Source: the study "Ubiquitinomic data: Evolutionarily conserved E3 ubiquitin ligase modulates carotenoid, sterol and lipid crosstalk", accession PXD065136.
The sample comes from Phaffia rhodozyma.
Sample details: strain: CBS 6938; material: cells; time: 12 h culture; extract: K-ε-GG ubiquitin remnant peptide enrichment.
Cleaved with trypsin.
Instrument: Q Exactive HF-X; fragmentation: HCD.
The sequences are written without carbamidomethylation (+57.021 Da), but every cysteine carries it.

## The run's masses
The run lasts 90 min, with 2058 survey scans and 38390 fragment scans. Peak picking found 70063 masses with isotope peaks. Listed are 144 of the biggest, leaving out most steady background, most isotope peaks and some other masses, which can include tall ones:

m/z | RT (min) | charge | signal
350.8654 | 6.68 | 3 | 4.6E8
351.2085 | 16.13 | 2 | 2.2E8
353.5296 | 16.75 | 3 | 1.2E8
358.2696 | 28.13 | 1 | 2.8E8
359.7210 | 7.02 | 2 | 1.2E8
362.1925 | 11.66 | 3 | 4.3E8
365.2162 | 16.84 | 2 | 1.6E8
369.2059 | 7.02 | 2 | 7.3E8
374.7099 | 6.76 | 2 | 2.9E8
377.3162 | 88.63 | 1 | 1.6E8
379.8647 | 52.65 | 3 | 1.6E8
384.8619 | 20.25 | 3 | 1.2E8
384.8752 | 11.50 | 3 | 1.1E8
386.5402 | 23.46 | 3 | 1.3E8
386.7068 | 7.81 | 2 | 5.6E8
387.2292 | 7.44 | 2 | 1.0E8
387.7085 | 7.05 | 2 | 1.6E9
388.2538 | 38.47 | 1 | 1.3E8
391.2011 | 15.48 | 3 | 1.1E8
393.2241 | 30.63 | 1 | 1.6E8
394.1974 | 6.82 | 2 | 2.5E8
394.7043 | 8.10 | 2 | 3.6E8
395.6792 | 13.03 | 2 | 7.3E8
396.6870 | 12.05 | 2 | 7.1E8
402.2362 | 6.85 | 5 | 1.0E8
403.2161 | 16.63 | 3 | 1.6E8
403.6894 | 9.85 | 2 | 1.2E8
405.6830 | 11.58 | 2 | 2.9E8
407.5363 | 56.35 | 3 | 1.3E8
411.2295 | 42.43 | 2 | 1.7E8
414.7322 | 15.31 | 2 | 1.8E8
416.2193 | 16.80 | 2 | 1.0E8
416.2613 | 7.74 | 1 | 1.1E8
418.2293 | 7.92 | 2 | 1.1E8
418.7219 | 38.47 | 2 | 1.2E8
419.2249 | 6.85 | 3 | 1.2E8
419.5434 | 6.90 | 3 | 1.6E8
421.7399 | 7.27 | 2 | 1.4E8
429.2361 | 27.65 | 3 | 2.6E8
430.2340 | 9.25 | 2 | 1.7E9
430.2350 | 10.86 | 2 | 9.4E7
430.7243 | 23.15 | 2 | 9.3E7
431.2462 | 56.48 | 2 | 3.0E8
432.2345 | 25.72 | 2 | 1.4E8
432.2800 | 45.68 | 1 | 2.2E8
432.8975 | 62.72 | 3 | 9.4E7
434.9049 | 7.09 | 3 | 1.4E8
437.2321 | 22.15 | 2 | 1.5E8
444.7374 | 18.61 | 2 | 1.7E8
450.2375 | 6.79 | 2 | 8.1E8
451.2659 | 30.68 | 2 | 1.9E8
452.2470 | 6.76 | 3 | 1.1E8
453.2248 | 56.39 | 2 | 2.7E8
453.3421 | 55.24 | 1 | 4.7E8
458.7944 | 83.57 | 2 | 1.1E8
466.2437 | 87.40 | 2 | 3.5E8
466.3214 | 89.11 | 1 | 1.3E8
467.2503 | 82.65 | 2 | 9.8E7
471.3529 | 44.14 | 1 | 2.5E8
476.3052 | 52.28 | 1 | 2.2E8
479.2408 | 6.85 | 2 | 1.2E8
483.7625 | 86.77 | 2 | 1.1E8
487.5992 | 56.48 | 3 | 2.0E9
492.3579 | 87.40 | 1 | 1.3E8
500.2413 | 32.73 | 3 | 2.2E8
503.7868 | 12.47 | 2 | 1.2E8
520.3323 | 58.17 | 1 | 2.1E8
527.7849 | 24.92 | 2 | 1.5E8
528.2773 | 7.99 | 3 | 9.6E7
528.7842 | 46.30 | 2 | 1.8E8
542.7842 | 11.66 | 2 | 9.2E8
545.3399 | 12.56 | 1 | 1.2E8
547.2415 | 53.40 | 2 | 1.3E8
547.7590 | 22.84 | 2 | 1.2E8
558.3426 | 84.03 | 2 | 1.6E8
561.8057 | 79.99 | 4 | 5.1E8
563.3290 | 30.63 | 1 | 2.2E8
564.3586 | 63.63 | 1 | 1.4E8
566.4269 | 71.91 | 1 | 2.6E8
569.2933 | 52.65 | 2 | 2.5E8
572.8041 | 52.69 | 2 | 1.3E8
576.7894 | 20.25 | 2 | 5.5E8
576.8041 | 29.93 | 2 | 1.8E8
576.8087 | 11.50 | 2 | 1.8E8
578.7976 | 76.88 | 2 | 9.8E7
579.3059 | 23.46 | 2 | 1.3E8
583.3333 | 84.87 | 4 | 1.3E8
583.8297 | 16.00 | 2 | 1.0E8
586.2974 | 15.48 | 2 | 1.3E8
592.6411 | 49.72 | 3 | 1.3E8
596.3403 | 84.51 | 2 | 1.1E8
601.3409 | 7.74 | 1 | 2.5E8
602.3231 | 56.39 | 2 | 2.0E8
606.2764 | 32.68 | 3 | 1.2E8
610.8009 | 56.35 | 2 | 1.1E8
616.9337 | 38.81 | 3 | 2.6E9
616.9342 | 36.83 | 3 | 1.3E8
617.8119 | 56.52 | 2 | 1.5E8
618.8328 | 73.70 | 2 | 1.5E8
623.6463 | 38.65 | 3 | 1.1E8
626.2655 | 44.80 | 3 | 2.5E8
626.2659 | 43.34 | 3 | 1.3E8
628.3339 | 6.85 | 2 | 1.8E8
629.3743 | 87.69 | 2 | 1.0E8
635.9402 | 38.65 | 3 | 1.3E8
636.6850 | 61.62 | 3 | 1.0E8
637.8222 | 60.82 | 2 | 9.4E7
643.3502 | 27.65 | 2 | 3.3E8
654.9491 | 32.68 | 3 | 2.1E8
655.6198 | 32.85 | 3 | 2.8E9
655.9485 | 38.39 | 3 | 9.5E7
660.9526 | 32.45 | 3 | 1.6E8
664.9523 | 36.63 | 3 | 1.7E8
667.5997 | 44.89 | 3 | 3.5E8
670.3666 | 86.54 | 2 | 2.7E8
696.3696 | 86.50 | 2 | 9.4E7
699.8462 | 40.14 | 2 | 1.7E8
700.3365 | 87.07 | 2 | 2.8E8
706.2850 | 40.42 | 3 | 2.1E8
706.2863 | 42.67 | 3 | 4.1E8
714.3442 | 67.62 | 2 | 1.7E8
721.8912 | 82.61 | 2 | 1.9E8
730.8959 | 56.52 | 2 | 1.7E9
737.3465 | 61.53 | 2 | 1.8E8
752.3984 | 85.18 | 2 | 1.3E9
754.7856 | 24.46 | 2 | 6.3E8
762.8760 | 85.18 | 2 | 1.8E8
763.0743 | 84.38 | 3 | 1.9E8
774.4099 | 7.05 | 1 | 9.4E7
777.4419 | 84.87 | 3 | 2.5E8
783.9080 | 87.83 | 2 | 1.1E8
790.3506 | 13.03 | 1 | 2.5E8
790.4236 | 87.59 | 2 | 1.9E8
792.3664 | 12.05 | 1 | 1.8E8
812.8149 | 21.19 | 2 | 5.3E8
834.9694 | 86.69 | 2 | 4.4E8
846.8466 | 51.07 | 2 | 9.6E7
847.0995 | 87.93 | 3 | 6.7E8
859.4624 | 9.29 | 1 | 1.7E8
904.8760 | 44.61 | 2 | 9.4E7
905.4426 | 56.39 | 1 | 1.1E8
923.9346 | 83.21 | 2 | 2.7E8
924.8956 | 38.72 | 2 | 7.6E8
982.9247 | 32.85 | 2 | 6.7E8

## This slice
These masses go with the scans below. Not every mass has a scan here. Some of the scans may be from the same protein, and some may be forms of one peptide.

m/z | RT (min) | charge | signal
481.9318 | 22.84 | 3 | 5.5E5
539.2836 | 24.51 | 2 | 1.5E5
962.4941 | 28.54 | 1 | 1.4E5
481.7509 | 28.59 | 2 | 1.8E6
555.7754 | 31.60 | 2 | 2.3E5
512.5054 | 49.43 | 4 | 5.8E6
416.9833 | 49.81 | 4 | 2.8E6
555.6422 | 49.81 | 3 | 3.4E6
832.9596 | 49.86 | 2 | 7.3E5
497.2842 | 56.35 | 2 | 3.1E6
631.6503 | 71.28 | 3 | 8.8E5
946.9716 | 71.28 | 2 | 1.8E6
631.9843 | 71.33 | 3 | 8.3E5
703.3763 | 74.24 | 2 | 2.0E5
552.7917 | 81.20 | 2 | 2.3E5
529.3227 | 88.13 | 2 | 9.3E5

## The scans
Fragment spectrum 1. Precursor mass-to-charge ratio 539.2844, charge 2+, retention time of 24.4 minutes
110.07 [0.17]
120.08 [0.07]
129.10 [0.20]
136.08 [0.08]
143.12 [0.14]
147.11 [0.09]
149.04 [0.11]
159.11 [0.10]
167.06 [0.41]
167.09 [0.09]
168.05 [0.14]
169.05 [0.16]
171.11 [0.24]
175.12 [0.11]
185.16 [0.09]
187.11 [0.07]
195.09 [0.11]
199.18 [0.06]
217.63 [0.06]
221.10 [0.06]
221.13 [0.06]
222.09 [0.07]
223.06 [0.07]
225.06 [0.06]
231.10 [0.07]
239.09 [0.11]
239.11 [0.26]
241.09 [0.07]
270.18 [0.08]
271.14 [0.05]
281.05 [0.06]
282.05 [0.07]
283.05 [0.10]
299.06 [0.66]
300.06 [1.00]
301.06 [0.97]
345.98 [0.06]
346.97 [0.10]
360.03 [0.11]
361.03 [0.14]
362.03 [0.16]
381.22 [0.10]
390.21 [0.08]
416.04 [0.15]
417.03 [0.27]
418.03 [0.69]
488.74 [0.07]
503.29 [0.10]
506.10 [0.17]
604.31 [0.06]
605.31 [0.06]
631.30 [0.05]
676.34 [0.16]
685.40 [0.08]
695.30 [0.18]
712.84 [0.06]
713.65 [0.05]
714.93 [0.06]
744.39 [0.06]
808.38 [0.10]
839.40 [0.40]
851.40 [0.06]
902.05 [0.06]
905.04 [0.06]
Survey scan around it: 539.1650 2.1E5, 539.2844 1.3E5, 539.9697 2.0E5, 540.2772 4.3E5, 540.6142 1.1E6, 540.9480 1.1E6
Call: VAVITDNM(+15.99)AK (high, 90%)
Source protein: Elongation factor 3 (A0A0F7SH72, Phaffia rhodozyma)
Fragment annotation:
- 129.10: y1-H2O
- 143.12: a2
- 147.11: y1
- 171.11: b2
- 270.18: b3
- 631.30: y6-CH4SO
- 695.30: y6
- 744.39: y7-CH4SO
- 808.38: y7

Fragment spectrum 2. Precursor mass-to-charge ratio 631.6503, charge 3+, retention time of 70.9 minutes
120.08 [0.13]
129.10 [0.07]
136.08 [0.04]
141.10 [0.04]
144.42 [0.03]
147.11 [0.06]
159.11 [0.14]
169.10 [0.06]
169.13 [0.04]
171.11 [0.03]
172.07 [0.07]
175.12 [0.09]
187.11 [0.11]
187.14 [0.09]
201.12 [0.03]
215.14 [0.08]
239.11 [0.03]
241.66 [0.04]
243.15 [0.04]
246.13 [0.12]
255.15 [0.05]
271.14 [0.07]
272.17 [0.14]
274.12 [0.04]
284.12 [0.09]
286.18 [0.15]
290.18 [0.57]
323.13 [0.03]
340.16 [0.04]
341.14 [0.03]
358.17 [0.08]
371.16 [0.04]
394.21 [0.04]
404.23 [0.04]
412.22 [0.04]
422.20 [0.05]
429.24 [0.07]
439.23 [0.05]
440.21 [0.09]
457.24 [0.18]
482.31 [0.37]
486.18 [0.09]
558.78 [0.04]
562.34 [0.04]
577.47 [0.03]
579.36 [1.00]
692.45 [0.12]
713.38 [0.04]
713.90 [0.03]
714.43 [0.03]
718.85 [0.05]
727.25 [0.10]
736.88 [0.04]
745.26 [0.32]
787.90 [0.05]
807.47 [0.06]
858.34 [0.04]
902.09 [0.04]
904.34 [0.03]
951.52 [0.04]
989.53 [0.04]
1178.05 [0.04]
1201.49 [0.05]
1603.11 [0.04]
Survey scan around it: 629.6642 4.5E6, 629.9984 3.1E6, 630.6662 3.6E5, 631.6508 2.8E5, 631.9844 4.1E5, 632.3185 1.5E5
Call: SVGNVPADSDGSDLPPLPR (very high, 99%)
Source protein: Elongation factor 3 (A0A0F7SH72, Phaffia rhodozyma)
Fragment annotation:
- 159.11: a2
- 169.10: b2-H2O
- 172.07: int. GN
- 175.12: y1
- 187.11: b2
- 241.66: y4 2+
- 255.15: y2-NH3
- 271.14: int. VGN
- 272.17: y2
- 284.12: int. PAD
- 290.18: y5 2+
- 340.16: b4-H2O
- 341.14: b4-NH3
- 358.17: b4
- 371.16: int. PADS
- 429.24: a5
- 439.23: b5-H2O
- 440.21: b5-NH3
- 457.24: b5
- 482.31: y4
- 486.18: int. PADSD
- 562.34: y5-NH3
- 579.36: y5
- 692.45: y6
- 718.85: y14 2+
- 807.47: y7
- 951.52: y9
- 1201.49: b13

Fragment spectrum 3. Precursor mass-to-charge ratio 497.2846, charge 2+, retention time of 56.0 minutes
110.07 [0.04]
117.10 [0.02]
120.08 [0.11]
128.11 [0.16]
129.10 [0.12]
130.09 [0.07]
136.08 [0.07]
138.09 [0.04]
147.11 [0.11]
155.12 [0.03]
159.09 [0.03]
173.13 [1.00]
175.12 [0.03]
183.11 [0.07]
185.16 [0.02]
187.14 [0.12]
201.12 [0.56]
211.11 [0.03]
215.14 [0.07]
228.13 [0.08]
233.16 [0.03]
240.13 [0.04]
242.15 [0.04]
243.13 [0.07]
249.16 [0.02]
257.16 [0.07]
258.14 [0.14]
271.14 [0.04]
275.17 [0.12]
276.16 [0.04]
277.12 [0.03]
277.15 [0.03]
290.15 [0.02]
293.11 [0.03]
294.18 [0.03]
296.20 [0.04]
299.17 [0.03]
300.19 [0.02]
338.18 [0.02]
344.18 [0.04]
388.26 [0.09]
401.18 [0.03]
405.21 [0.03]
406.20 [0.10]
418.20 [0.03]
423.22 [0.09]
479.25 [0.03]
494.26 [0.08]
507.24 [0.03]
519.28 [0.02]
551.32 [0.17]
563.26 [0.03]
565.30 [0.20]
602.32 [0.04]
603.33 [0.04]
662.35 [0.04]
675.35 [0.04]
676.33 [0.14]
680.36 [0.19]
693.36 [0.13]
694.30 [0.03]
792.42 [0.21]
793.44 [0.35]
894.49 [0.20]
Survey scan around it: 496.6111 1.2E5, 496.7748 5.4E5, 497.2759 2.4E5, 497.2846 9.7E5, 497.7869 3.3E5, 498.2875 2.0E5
Call: VTLEYLQK (very high, 99%)
Source protein: Elongation factor 3 (A0A0F7SH72, Phaffia rhodozyma)
Fragment annotation:
- 129.10: y1-H2O
- 130.09: y1-NH3
- 136.08: imm Y
- 147.11: y1
- 173.13: a2
- 183.11: b2-H2O
- 187.14: int. TL-CO
- 201.12: b2
- 215.14: int. TL
- 242.15: int. LQ
- 243.13: int. LE
- 249.16: int. YL-CO
- 257.16: y2-H2O
- 258.14: y2-NH3
- 275.17: y2
- 277.15: int. YL
- 293.11: int. EY
- 296.20: b3-H2O
- 344.18: int. TLE
- 388.26: y3
- 405.21: int. YLQ
- 406.20: int. LEY
- 507.24: int. TLEY
- 519.28: int. LEYL
- 551.32: y4
- 662.35: y5-H2O
- 680.36: y5
- 793.44: y6
- 894.49: y7
Probable second peptide in the scan: SLVQAAFEK/2 at m/z 496.77, with y2 276.16, b3 300.19, y3 423.22, y4 494.26, y5 565.30, y6 693.36, y7 792.42

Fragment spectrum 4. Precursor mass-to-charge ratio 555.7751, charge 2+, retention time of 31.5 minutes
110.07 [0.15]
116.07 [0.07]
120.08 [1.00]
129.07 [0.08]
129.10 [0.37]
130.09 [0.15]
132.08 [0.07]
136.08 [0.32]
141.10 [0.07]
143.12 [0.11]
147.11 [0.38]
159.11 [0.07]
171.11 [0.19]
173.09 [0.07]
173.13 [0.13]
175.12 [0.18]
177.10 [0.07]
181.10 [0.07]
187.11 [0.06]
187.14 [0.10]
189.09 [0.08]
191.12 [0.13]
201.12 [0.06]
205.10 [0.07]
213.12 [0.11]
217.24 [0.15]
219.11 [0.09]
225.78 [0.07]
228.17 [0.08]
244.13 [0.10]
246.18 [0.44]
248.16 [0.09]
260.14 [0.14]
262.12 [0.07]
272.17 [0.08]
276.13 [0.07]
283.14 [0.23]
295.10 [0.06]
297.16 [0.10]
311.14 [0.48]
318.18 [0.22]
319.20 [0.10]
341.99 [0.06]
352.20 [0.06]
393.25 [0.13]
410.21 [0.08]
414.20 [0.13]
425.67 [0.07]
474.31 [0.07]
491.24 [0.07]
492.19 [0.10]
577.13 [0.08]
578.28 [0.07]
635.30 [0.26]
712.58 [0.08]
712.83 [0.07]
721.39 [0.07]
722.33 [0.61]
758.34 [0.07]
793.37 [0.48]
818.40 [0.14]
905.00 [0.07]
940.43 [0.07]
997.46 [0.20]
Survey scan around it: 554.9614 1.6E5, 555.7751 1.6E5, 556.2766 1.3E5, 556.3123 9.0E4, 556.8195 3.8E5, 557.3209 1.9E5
Call: LGFASGSGDATK (very high, 99%)
Source protein: Elongation factor 3 (A0A0F7SH72, Phaffia rhodozyma)
Fragment annotation:
- 120.08: imm F
- 129.10: y1-H2O
- 130.09: y1-NH3
- 143.12: a2
- 147.11: y1
- 171.11: b2
- 173.09: int. AT
- 177.10: int. GF-CO
- 191.12: int. FA-CO
- 205.10: int. GF
- 219.11: int. FA
- 248.16: y2
- 276.13: int. GFA
- 318.18: b3
- 319.20: y3
- 491.24: y5
- 578.28: y6
- 635.30: y7
- 722.33: y8
- 793.37: y9
- 940.43: y10
- 997.46: y11

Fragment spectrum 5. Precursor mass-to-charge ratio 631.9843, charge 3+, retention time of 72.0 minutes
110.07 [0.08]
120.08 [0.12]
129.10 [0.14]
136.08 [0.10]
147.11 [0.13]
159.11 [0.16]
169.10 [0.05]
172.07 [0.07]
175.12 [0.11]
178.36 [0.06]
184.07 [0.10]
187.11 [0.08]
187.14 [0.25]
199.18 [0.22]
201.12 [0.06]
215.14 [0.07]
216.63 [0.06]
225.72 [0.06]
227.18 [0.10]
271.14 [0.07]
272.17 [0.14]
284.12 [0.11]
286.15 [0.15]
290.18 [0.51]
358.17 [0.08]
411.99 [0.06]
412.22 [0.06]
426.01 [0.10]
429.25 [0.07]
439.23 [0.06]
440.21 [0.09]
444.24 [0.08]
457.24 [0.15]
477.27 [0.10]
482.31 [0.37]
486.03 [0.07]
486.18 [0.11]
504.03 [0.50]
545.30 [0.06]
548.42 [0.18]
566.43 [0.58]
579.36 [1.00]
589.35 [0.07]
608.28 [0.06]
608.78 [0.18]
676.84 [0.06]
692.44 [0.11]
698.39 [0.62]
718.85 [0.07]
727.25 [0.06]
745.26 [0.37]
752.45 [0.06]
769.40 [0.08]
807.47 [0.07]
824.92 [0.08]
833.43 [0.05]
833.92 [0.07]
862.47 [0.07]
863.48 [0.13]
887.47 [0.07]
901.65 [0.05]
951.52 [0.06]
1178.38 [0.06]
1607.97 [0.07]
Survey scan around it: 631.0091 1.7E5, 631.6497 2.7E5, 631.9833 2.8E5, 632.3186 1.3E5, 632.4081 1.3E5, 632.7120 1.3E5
Call: SVGNVPADSDGSDLPPLPR via the M+1 peak (very high, 99%)
Source protein: Elongation factor 3 (A0A0F7SH72, Phaffia rhodozyma)
Fragment annotation:
- 159.11: a2
- 169.10: b2-H2O
- 175.12: y1
- 187.11: b2
- 271.14: int. VGN
- 272.17: y2
- 284.12: int. PAD
- 290.18: y5 2+
- 358.17: b4
- 429.25: a5
- 439.23: b5-H2O
- 440.21: b5-NH3
- 457.24: b5
- 482.31: y4
- 486.18: int. PADSD
- 579.36: y5
- 692.44: y6
- 718.85: y14 2+
- 807.47: y7
- 951.52: y9

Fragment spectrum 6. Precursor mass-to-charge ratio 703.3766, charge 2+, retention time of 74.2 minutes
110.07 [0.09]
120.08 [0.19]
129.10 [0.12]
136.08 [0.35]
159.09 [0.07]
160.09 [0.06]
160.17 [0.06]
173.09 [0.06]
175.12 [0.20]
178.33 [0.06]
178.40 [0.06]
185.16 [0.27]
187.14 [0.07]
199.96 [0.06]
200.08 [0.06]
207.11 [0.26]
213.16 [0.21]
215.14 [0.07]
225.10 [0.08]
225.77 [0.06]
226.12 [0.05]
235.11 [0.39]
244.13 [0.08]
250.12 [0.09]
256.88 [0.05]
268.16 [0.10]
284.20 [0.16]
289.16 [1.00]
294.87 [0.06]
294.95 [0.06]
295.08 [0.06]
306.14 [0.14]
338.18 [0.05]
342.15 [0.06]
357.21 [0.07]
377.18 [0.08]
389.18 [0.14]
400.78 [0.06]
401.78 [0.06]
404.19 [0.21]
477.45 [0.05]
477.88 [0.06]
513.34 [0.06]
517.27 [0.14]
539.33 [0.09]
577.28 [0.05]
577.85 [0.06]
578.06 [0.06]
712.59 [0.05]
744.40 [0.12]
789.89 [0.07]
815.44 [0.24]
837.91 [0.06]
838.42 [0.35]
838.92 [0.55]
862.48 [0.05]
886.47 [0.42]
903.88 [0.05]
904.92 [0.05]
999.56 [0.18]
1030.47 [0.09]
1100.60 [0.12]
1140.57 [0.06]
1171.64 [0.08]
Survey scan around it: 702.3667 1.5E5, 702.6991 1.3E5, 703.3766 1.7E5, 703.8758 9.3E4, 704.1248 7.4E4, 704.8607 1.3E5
Call: YAATLAANLIN(+0.98)NR (high, 95%)
Source protein: Elongation factor 3 (A0A0F7SH72, Phaffia rhodozyma)
Fragment annotation:
- 136.08: imm Y
- 173.09: int. AT
- 175.12: y1
- 187.14: int. TL-CO
- 207.11: a2
- 215.14: int. TL
- 226.12: int. AAT-H2O
- 235.11: b2
- 244.13: int. AAT
- 289.16: y2
- 306.14: b3
- 357.21: int. AATL
- 389.18: b4-H2O
- 404.19: y3
- 517.27: y4
- 744.40: y6
- 815.44: y7
- 886.47: y8
- 999.56: y9
- 1100.60: y10
- 1171.64: y11

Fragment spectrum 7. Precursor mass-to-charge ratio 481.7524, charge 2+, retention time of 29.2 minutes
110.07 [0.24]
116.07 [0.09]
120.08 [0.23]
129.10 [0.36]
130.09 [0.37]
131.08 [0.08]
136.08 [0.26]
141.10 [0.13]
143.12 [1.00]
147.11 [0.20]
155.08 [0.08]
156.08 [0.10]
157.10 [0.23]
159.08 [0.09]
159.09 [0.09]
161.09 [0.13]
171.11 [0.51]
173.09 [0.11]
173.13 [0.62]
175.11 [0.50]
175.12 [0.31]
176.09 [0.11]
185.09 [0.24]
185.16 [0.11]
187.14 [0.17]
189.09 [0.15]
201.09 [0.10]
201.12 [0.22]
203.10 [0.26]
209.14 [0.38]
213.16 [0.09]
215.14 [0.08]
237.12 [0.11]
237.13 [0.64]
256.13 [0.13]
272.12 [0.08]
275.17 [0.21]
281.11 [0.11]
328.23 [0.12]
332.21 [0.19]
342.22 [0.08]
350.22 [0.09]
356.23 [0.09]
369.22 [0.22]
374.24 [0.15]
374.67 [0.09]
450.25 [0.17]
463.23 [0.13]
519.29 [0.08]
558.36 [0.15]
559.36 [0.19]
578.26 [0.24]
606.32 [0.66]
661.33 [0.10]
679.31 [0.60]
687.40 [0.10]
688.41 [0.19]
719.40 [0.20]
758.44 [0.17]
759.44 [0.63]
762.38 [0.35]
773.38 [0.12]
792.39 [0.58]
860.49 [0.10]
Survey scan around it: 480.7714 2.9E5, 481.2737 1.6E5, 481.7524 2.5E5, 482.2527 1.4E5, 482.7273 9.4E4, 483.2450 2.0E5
Call: AVITDNMAK (very high, 99%)
Source protein: Elongation factor 3 (A0A0F7SH72, Phaffia rhodozyma)
Fragment annotation:
- 129.10: y1-H2O
- 130.09: y1-NH3
- 143.12: a2
- 147.11: y1
- 171.11: b2
- 201.12: y2-NH3
- 463.23: y4
- 578.26: y5
- 679.31: y6
- 792.39: y7

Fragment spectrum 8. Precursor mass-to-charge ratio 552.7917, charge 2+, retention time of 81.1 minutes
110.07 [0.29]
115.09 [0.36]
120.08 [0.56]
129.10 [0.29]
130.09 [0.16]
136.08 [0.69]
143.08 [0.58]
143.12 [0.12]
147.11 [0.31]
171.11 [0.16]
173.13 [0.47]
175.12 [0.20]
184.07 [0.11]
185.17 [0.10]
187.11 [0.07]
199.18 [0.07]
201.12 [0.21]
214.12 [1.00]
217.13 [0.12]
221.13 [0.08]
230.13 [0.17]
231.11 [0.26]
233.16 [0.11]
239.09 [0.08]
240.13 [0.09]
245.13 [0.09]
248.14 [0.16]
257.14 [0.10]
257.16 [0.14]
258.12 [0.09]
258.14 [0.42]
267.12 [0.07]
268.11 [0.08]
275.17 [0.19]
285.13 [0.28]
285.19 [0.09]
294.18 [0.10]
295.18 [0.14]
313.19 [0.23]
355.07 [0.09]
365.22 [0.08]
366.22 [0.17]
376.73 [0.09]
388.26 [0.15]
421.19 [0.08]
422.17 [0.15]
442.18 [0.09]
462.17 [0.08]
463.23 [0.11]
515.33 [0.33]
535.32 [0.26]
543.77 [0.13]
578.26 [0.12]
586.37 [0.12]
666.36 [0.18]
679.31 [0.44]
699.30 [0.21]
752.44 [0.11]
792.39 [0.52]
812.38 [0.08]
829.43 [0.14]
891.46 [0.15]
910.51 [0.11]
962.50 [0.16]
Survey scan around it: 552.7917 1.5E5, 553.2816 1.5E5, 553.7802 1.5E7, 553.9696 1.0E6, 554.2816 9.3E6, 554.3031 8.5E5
Relative to scan 7, this peptide measures about 142.08 Da heavier. Shared peaks include scan 7's y1, y4, y5, y6 and y7. Moved by the same mass: that scan's b2 to 313.19 (b3 here).
Call: (+43.01)-VAVITDNMAK (high, 85%)
Source protein: Elongation factor 3 (A0A0F7SH72, Phaffia rhodozyma)
Fragment annotation:
- 115.09: a1
- 129.10: y1-H2O
- 130.09: y1-NH3
- 143.08: b1
- 147.11: y1
- 201.12: y2-NH3
- 214.12: b2
- 285.19: a3
- 313.19: b3
- 462.17: int. TDNM
- 463.23: y4
- 578.26: y5
- 679.31: y6
- 792.39: y7
- 891.46: y8
- 962.50: y9

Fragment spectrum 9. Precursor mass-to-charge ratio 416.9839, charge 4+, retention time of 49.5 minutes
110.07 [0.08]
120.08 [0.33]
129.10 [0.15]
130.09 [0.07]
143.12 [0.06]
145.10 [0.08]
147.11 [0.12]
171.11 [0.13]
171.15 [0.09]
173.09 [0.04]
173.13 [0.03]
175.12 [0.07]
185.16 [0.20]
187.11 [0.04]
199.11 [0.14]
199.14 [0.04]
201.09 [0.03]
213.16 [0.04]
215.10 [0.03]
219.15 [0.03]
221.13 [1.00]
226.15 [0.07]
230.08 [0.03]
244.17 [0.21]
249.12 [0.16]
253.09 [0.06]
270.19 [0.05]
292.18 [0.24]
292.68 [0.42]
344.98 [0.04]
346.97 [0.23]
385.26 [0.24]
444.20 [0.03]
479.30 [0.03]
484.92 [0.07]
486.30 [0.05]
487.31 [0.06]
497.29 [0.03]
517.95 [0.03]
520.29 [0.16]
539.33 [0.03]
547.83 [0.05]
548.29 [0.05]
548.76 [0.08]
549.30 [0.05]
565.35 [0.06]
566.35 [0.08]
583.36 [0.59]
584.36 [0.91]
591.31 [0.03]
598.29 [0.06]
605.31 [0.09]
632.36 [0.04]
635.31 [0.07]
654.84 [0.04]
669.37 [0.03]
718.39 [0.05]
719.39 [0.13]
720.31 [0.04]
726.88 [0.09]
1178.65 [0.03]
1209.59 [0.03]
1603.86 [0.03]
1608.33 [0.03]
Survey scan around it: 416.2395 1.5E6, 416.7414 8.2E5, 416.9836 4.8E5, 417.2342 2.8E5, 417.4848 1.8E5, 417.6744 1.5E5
Call: LVDNEHTVRPFIPK (very high, 99%)
Source protein: Elongation factor 3 (A0A0F7SH72, Phaffia rhodozyma)
Fragment annotation:
- 110.07: imm H
- 120.08: imm F
- 129.10: y1-H2O
- 130.09: y1-NH3
- 147.11: y1
- 185.16: a2
- 213.16: b2
- 226.15: y2-H2O
- 244.17: y2
- 479.30: y8 2+
- 484.92: y12 3+
- 486.30: y4-H2O
- 517.95: y13 3+
- 547.83: y9 2+
- 654.84: b11 2+
- 669.37: y11 2+
- 726.88: y12 2+

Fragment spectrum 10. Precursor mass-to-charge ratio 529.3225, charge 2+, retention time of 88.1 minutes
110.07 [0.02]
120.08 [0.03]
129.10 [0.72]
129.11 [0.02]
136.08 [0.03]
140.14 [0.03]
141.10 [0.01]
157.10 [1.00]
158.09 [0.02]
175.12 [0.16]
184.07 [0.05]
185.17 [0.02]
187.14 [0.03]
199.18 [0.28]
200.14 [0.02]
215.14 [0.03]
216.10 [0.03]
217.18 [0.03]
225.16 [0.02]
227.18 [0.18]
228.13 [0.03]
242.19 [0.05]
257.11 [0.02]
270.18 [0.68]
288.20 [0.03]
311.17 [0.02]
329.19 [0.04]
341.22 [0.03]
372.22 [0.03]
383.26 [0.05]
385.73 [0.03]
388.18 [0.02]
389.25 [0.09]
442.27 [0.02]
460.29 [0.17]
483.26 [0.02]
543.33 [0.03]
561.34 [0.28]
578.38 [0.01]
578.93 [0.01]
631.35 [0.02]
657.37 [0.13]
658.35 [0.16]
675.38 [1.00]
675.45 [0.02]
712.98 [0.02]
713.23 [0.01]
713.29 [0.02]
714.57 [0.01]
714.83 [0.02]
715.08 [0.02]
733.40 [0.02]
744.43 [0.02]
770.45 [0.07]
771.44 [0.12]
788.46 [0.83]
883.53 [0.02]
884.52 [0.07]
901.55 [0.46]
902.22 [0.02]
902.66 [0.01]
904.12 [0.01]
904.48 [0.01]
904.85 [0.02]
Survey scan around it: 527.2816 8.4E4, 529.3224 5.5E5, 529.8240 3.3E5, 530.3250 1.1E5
Call: (+43.01)-ILLNTATLR (high, 85%)
Source protein: Elongation factor 3 (A0A0F7SH72, Phaffia rhodozyma)
Fragment annotation:
- 129.10: a1
- 157.10: b1
- 158.09: y1-NH3
- 175.12: y1
- 187.14: int. TL-CO
- 199.18: int. LL-CO
- 200.14: int. LN-CO
- 215.14: int. TL
- 216.10: int. NT
- 227.18: int. LL
- 228.13: int. LN
- 242.19: a2
- 270.18: b2
- 288.20: y2
- 329.19: y6-H2O 2+
- 341.22: int. LLN
- 372.22: y3-NH3
- 383.26: b3
- 385.73: y7-H2O 2+
- 388.18: int. NTAT
- 389.25: y3
- 460.29: y4
- 543.33: y5-H2O
- 561.34: y5
- 657.37: y6-H2O
- 658.35: y6-NH3
- 675.38: y6
- 771.44: y7-NH3
- 788.46: y7
- 883.53: b8
- 884.52: y8-NH3
- 901.55: y8

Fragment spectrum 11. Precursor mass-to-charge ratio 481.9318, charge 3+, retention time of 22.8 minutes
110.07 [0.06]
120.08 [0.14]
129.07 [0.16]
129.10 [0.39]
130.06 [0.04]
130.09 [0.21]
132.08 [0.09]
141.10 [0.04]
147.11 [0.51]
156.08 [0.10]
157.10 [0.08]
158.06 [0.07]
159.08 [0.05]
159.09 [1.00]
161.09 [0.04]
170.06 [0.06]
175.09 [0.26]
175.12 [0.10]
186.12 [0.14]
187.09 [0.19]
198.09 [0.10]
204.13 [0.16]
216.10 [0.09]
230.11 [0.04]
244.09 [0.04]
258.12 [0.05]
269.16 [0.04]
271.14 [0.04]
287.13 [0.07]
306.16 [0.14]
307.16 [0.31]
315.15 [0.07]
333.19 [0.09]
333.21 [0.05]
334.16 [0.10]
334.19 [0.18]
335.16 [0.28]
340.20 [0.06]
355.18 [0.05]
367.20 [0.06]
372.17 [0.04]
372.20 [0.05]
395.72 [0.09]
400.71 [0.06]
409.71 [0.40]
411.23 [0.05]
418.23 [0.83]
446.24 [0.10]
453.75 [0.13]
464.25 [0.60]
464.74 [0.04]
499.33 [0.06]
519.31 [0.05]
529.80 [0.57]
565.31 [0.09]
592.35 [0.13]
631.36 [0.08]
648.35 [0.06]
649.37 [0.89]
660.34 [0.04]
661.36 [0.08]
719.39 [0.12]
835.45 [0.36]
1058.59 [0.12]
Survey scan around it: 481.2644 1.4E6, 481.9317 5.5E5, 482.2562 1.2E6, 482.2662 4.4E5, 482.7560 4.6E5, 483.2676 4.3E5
Call: VGSAAPK(+114.04)AESVSVK (very high, 99%)
Source protein: Elongation factor 3 (A0A0F7SH72, Phaffia rhodozyma)
Fragment annotation:
- 129.10: a2
- 130.09: y1-NH3
- 147.11: y1
- 157.10: b2
- 198.09: int. GSA-H2O
- 216.10: int. GSA
- 230.11: int. SAA
- 287.13: int. GSAA
- 333.21: y3
- 411.23: int. APK(+114.04)
- 519.31: y5
- 529.80: y9 2+
- 565.31: y10 2+
- 648.35: y6
- 719.39: y7
- 1058.59: y9
Probable second peptide in the scan: GAWGKPYGK/2 at m/z 482.26, with b2 129.07, y2 204.13, b3 315.15, y3 367.20, b4 372.17, y4 464.25, y5 592.35, y6 649.37, y7 835.45

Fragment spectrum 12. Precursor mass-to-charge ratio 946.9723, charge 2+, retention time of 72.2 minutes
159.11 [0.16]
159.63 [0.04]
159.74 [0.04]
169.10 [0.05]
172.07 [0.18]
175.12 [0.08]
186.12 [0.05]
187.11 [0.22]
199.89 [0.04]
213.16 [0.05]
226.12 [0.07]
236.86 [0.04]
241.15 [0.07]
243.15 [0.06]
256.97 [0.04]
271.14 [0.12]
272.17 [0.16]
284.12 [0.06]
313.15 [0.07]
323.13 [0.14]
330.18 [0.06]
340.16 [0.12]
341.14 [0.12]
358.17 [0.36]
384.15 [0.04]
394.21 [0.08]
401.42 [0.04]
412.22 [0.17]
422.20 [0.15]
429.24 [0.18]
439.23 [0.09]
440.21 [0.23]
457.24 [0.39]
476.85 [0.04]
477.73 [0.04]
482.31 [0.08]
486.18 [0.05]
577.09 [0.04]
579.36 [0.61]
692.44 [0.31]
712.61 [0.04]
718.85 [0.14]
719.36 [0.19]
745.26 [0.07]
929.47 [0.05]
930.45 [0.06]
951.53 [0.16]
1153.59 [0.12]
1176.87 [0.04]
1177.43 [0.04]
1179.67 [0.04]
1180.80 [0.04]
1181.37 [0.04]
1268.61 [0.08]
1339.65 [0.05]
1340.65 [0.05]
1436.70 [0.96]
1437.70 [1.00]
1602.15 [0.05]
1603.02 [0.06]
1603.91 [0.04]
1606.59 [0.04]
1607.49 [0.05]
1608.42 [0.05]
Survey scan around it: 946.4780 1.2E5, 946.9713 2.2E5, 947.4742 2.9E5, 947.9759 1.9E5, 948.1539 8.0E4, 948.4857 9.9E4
The same neutral mass as scan 2, in a different charge state. Shared peaks include that scan's b5, y1, y2, y4, y5, y6, y9 and y14 2+.
Call: SVGNVPADSDGSDLPPLPR (very high, 99%)
Source protein: Elongation factor 3 (A0A0F7SH72, Phaffia rhodozyma)
Fragment annotation:
- 159.11: a2
- 169.10: b2-H2O
- 172.07: int. GN
- 175.12: y1
- 187.11: b2
- 226.12: b3-H2O
- 271.14: int. VGN
- 272.17: y2
- 284.12: int. PAD
- 330.18: a4
- 340.16: b4-H2O
- 341.14: b4-NH3
- 358.17: b4
- 429.24: a5
- 439.23: b5-H2O
- 440.21: b5-NH3
- 457.24: b5
- 482.31: y4
- 486.18: int. PADSD
- 579.36: y5
- 692.44: y6
- 718.85: y14 2+
- 719.36: y14 2+ iso1
- 951.53: y9
- 1153.59: y11
- 1268.61: y12
- 1339.65: y13
- 1340.65: y13 iso1
- 1436.70: y14
- 1437.70: y14 iso1

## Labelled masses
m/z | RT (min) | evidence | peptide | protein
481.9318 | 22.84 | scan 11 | VGSAAPK(+114.04)AESVSVK | Elongation factor 3 (A0A0F7SH72)
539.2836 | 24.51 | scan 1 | VAVITDNM(+15.99)AK | Elongation factor 3 (A0A0F7SH72)
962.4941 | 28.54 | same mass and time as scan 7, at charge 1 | AVITDNMAK | Elongation factor 3 (A0A0F7SH72)
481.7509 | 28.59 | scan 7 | AVITDNMAK | Elongation factor 3 (A0A0F7SH72)
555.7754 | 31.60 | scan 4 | LGFASGSGDATK | Elongation factor 3 (A0A0F7SH72)
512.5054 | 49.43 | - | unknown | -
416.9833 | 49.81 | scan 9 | LVDNEHTVRPFIPK | Elongation factor 3 (A0A0F7SH72)
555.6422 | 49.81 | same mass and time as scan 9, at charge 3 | LVDNEHTVRPFIPK | Elongation factor 3 (A0A0F7SH72)
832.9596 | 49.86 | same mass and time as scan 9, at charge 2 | LVDNEHTVRPFIPK | Elongation factor 3 (A0A0F7SH72)
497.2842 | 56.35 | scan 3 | VTLEYLQK | Elongation factor 3 (A0A0F7SH72)
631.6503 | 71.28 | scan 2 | SVGNVPADSDGSDLPPLPR | Elongation factor 3 (A0A0F7SH72)
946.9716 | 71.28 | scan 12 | SVGNVPADSDGSDLPPLPR | Elongation factor 3 (A0A0F7SH72)
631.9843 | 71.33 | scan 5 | SVGNVPADSDGSDLPPLPR via the M+1 peak | Elongation factor 3 (A0A0F7SH72)
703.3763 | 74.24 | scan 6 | YAATLAANLIN(+0.98)NR | Elongation factor 3 (A0A0F7SH72)
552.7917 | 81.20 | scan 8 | (+43.01)-VAVITDNMAK | Elongation factor 3 (A0A0F7SH72)
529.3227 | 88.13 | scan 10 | (+43.01)-ILLNTATLR | Elongation factor 3 (A0A0F7SH72)

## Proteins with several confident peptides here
- Scans 1, 2, 3, 4, 5, 6, 7, 8, 9, 10, 11 and 12: 9 peptides of Elongation factor 3 (A0A0F7SH72, Phaffia rhodozyma). These scans cover residues 261-284, 314-332, 349-375, 390-409 and 443-451 of its 1040 residues.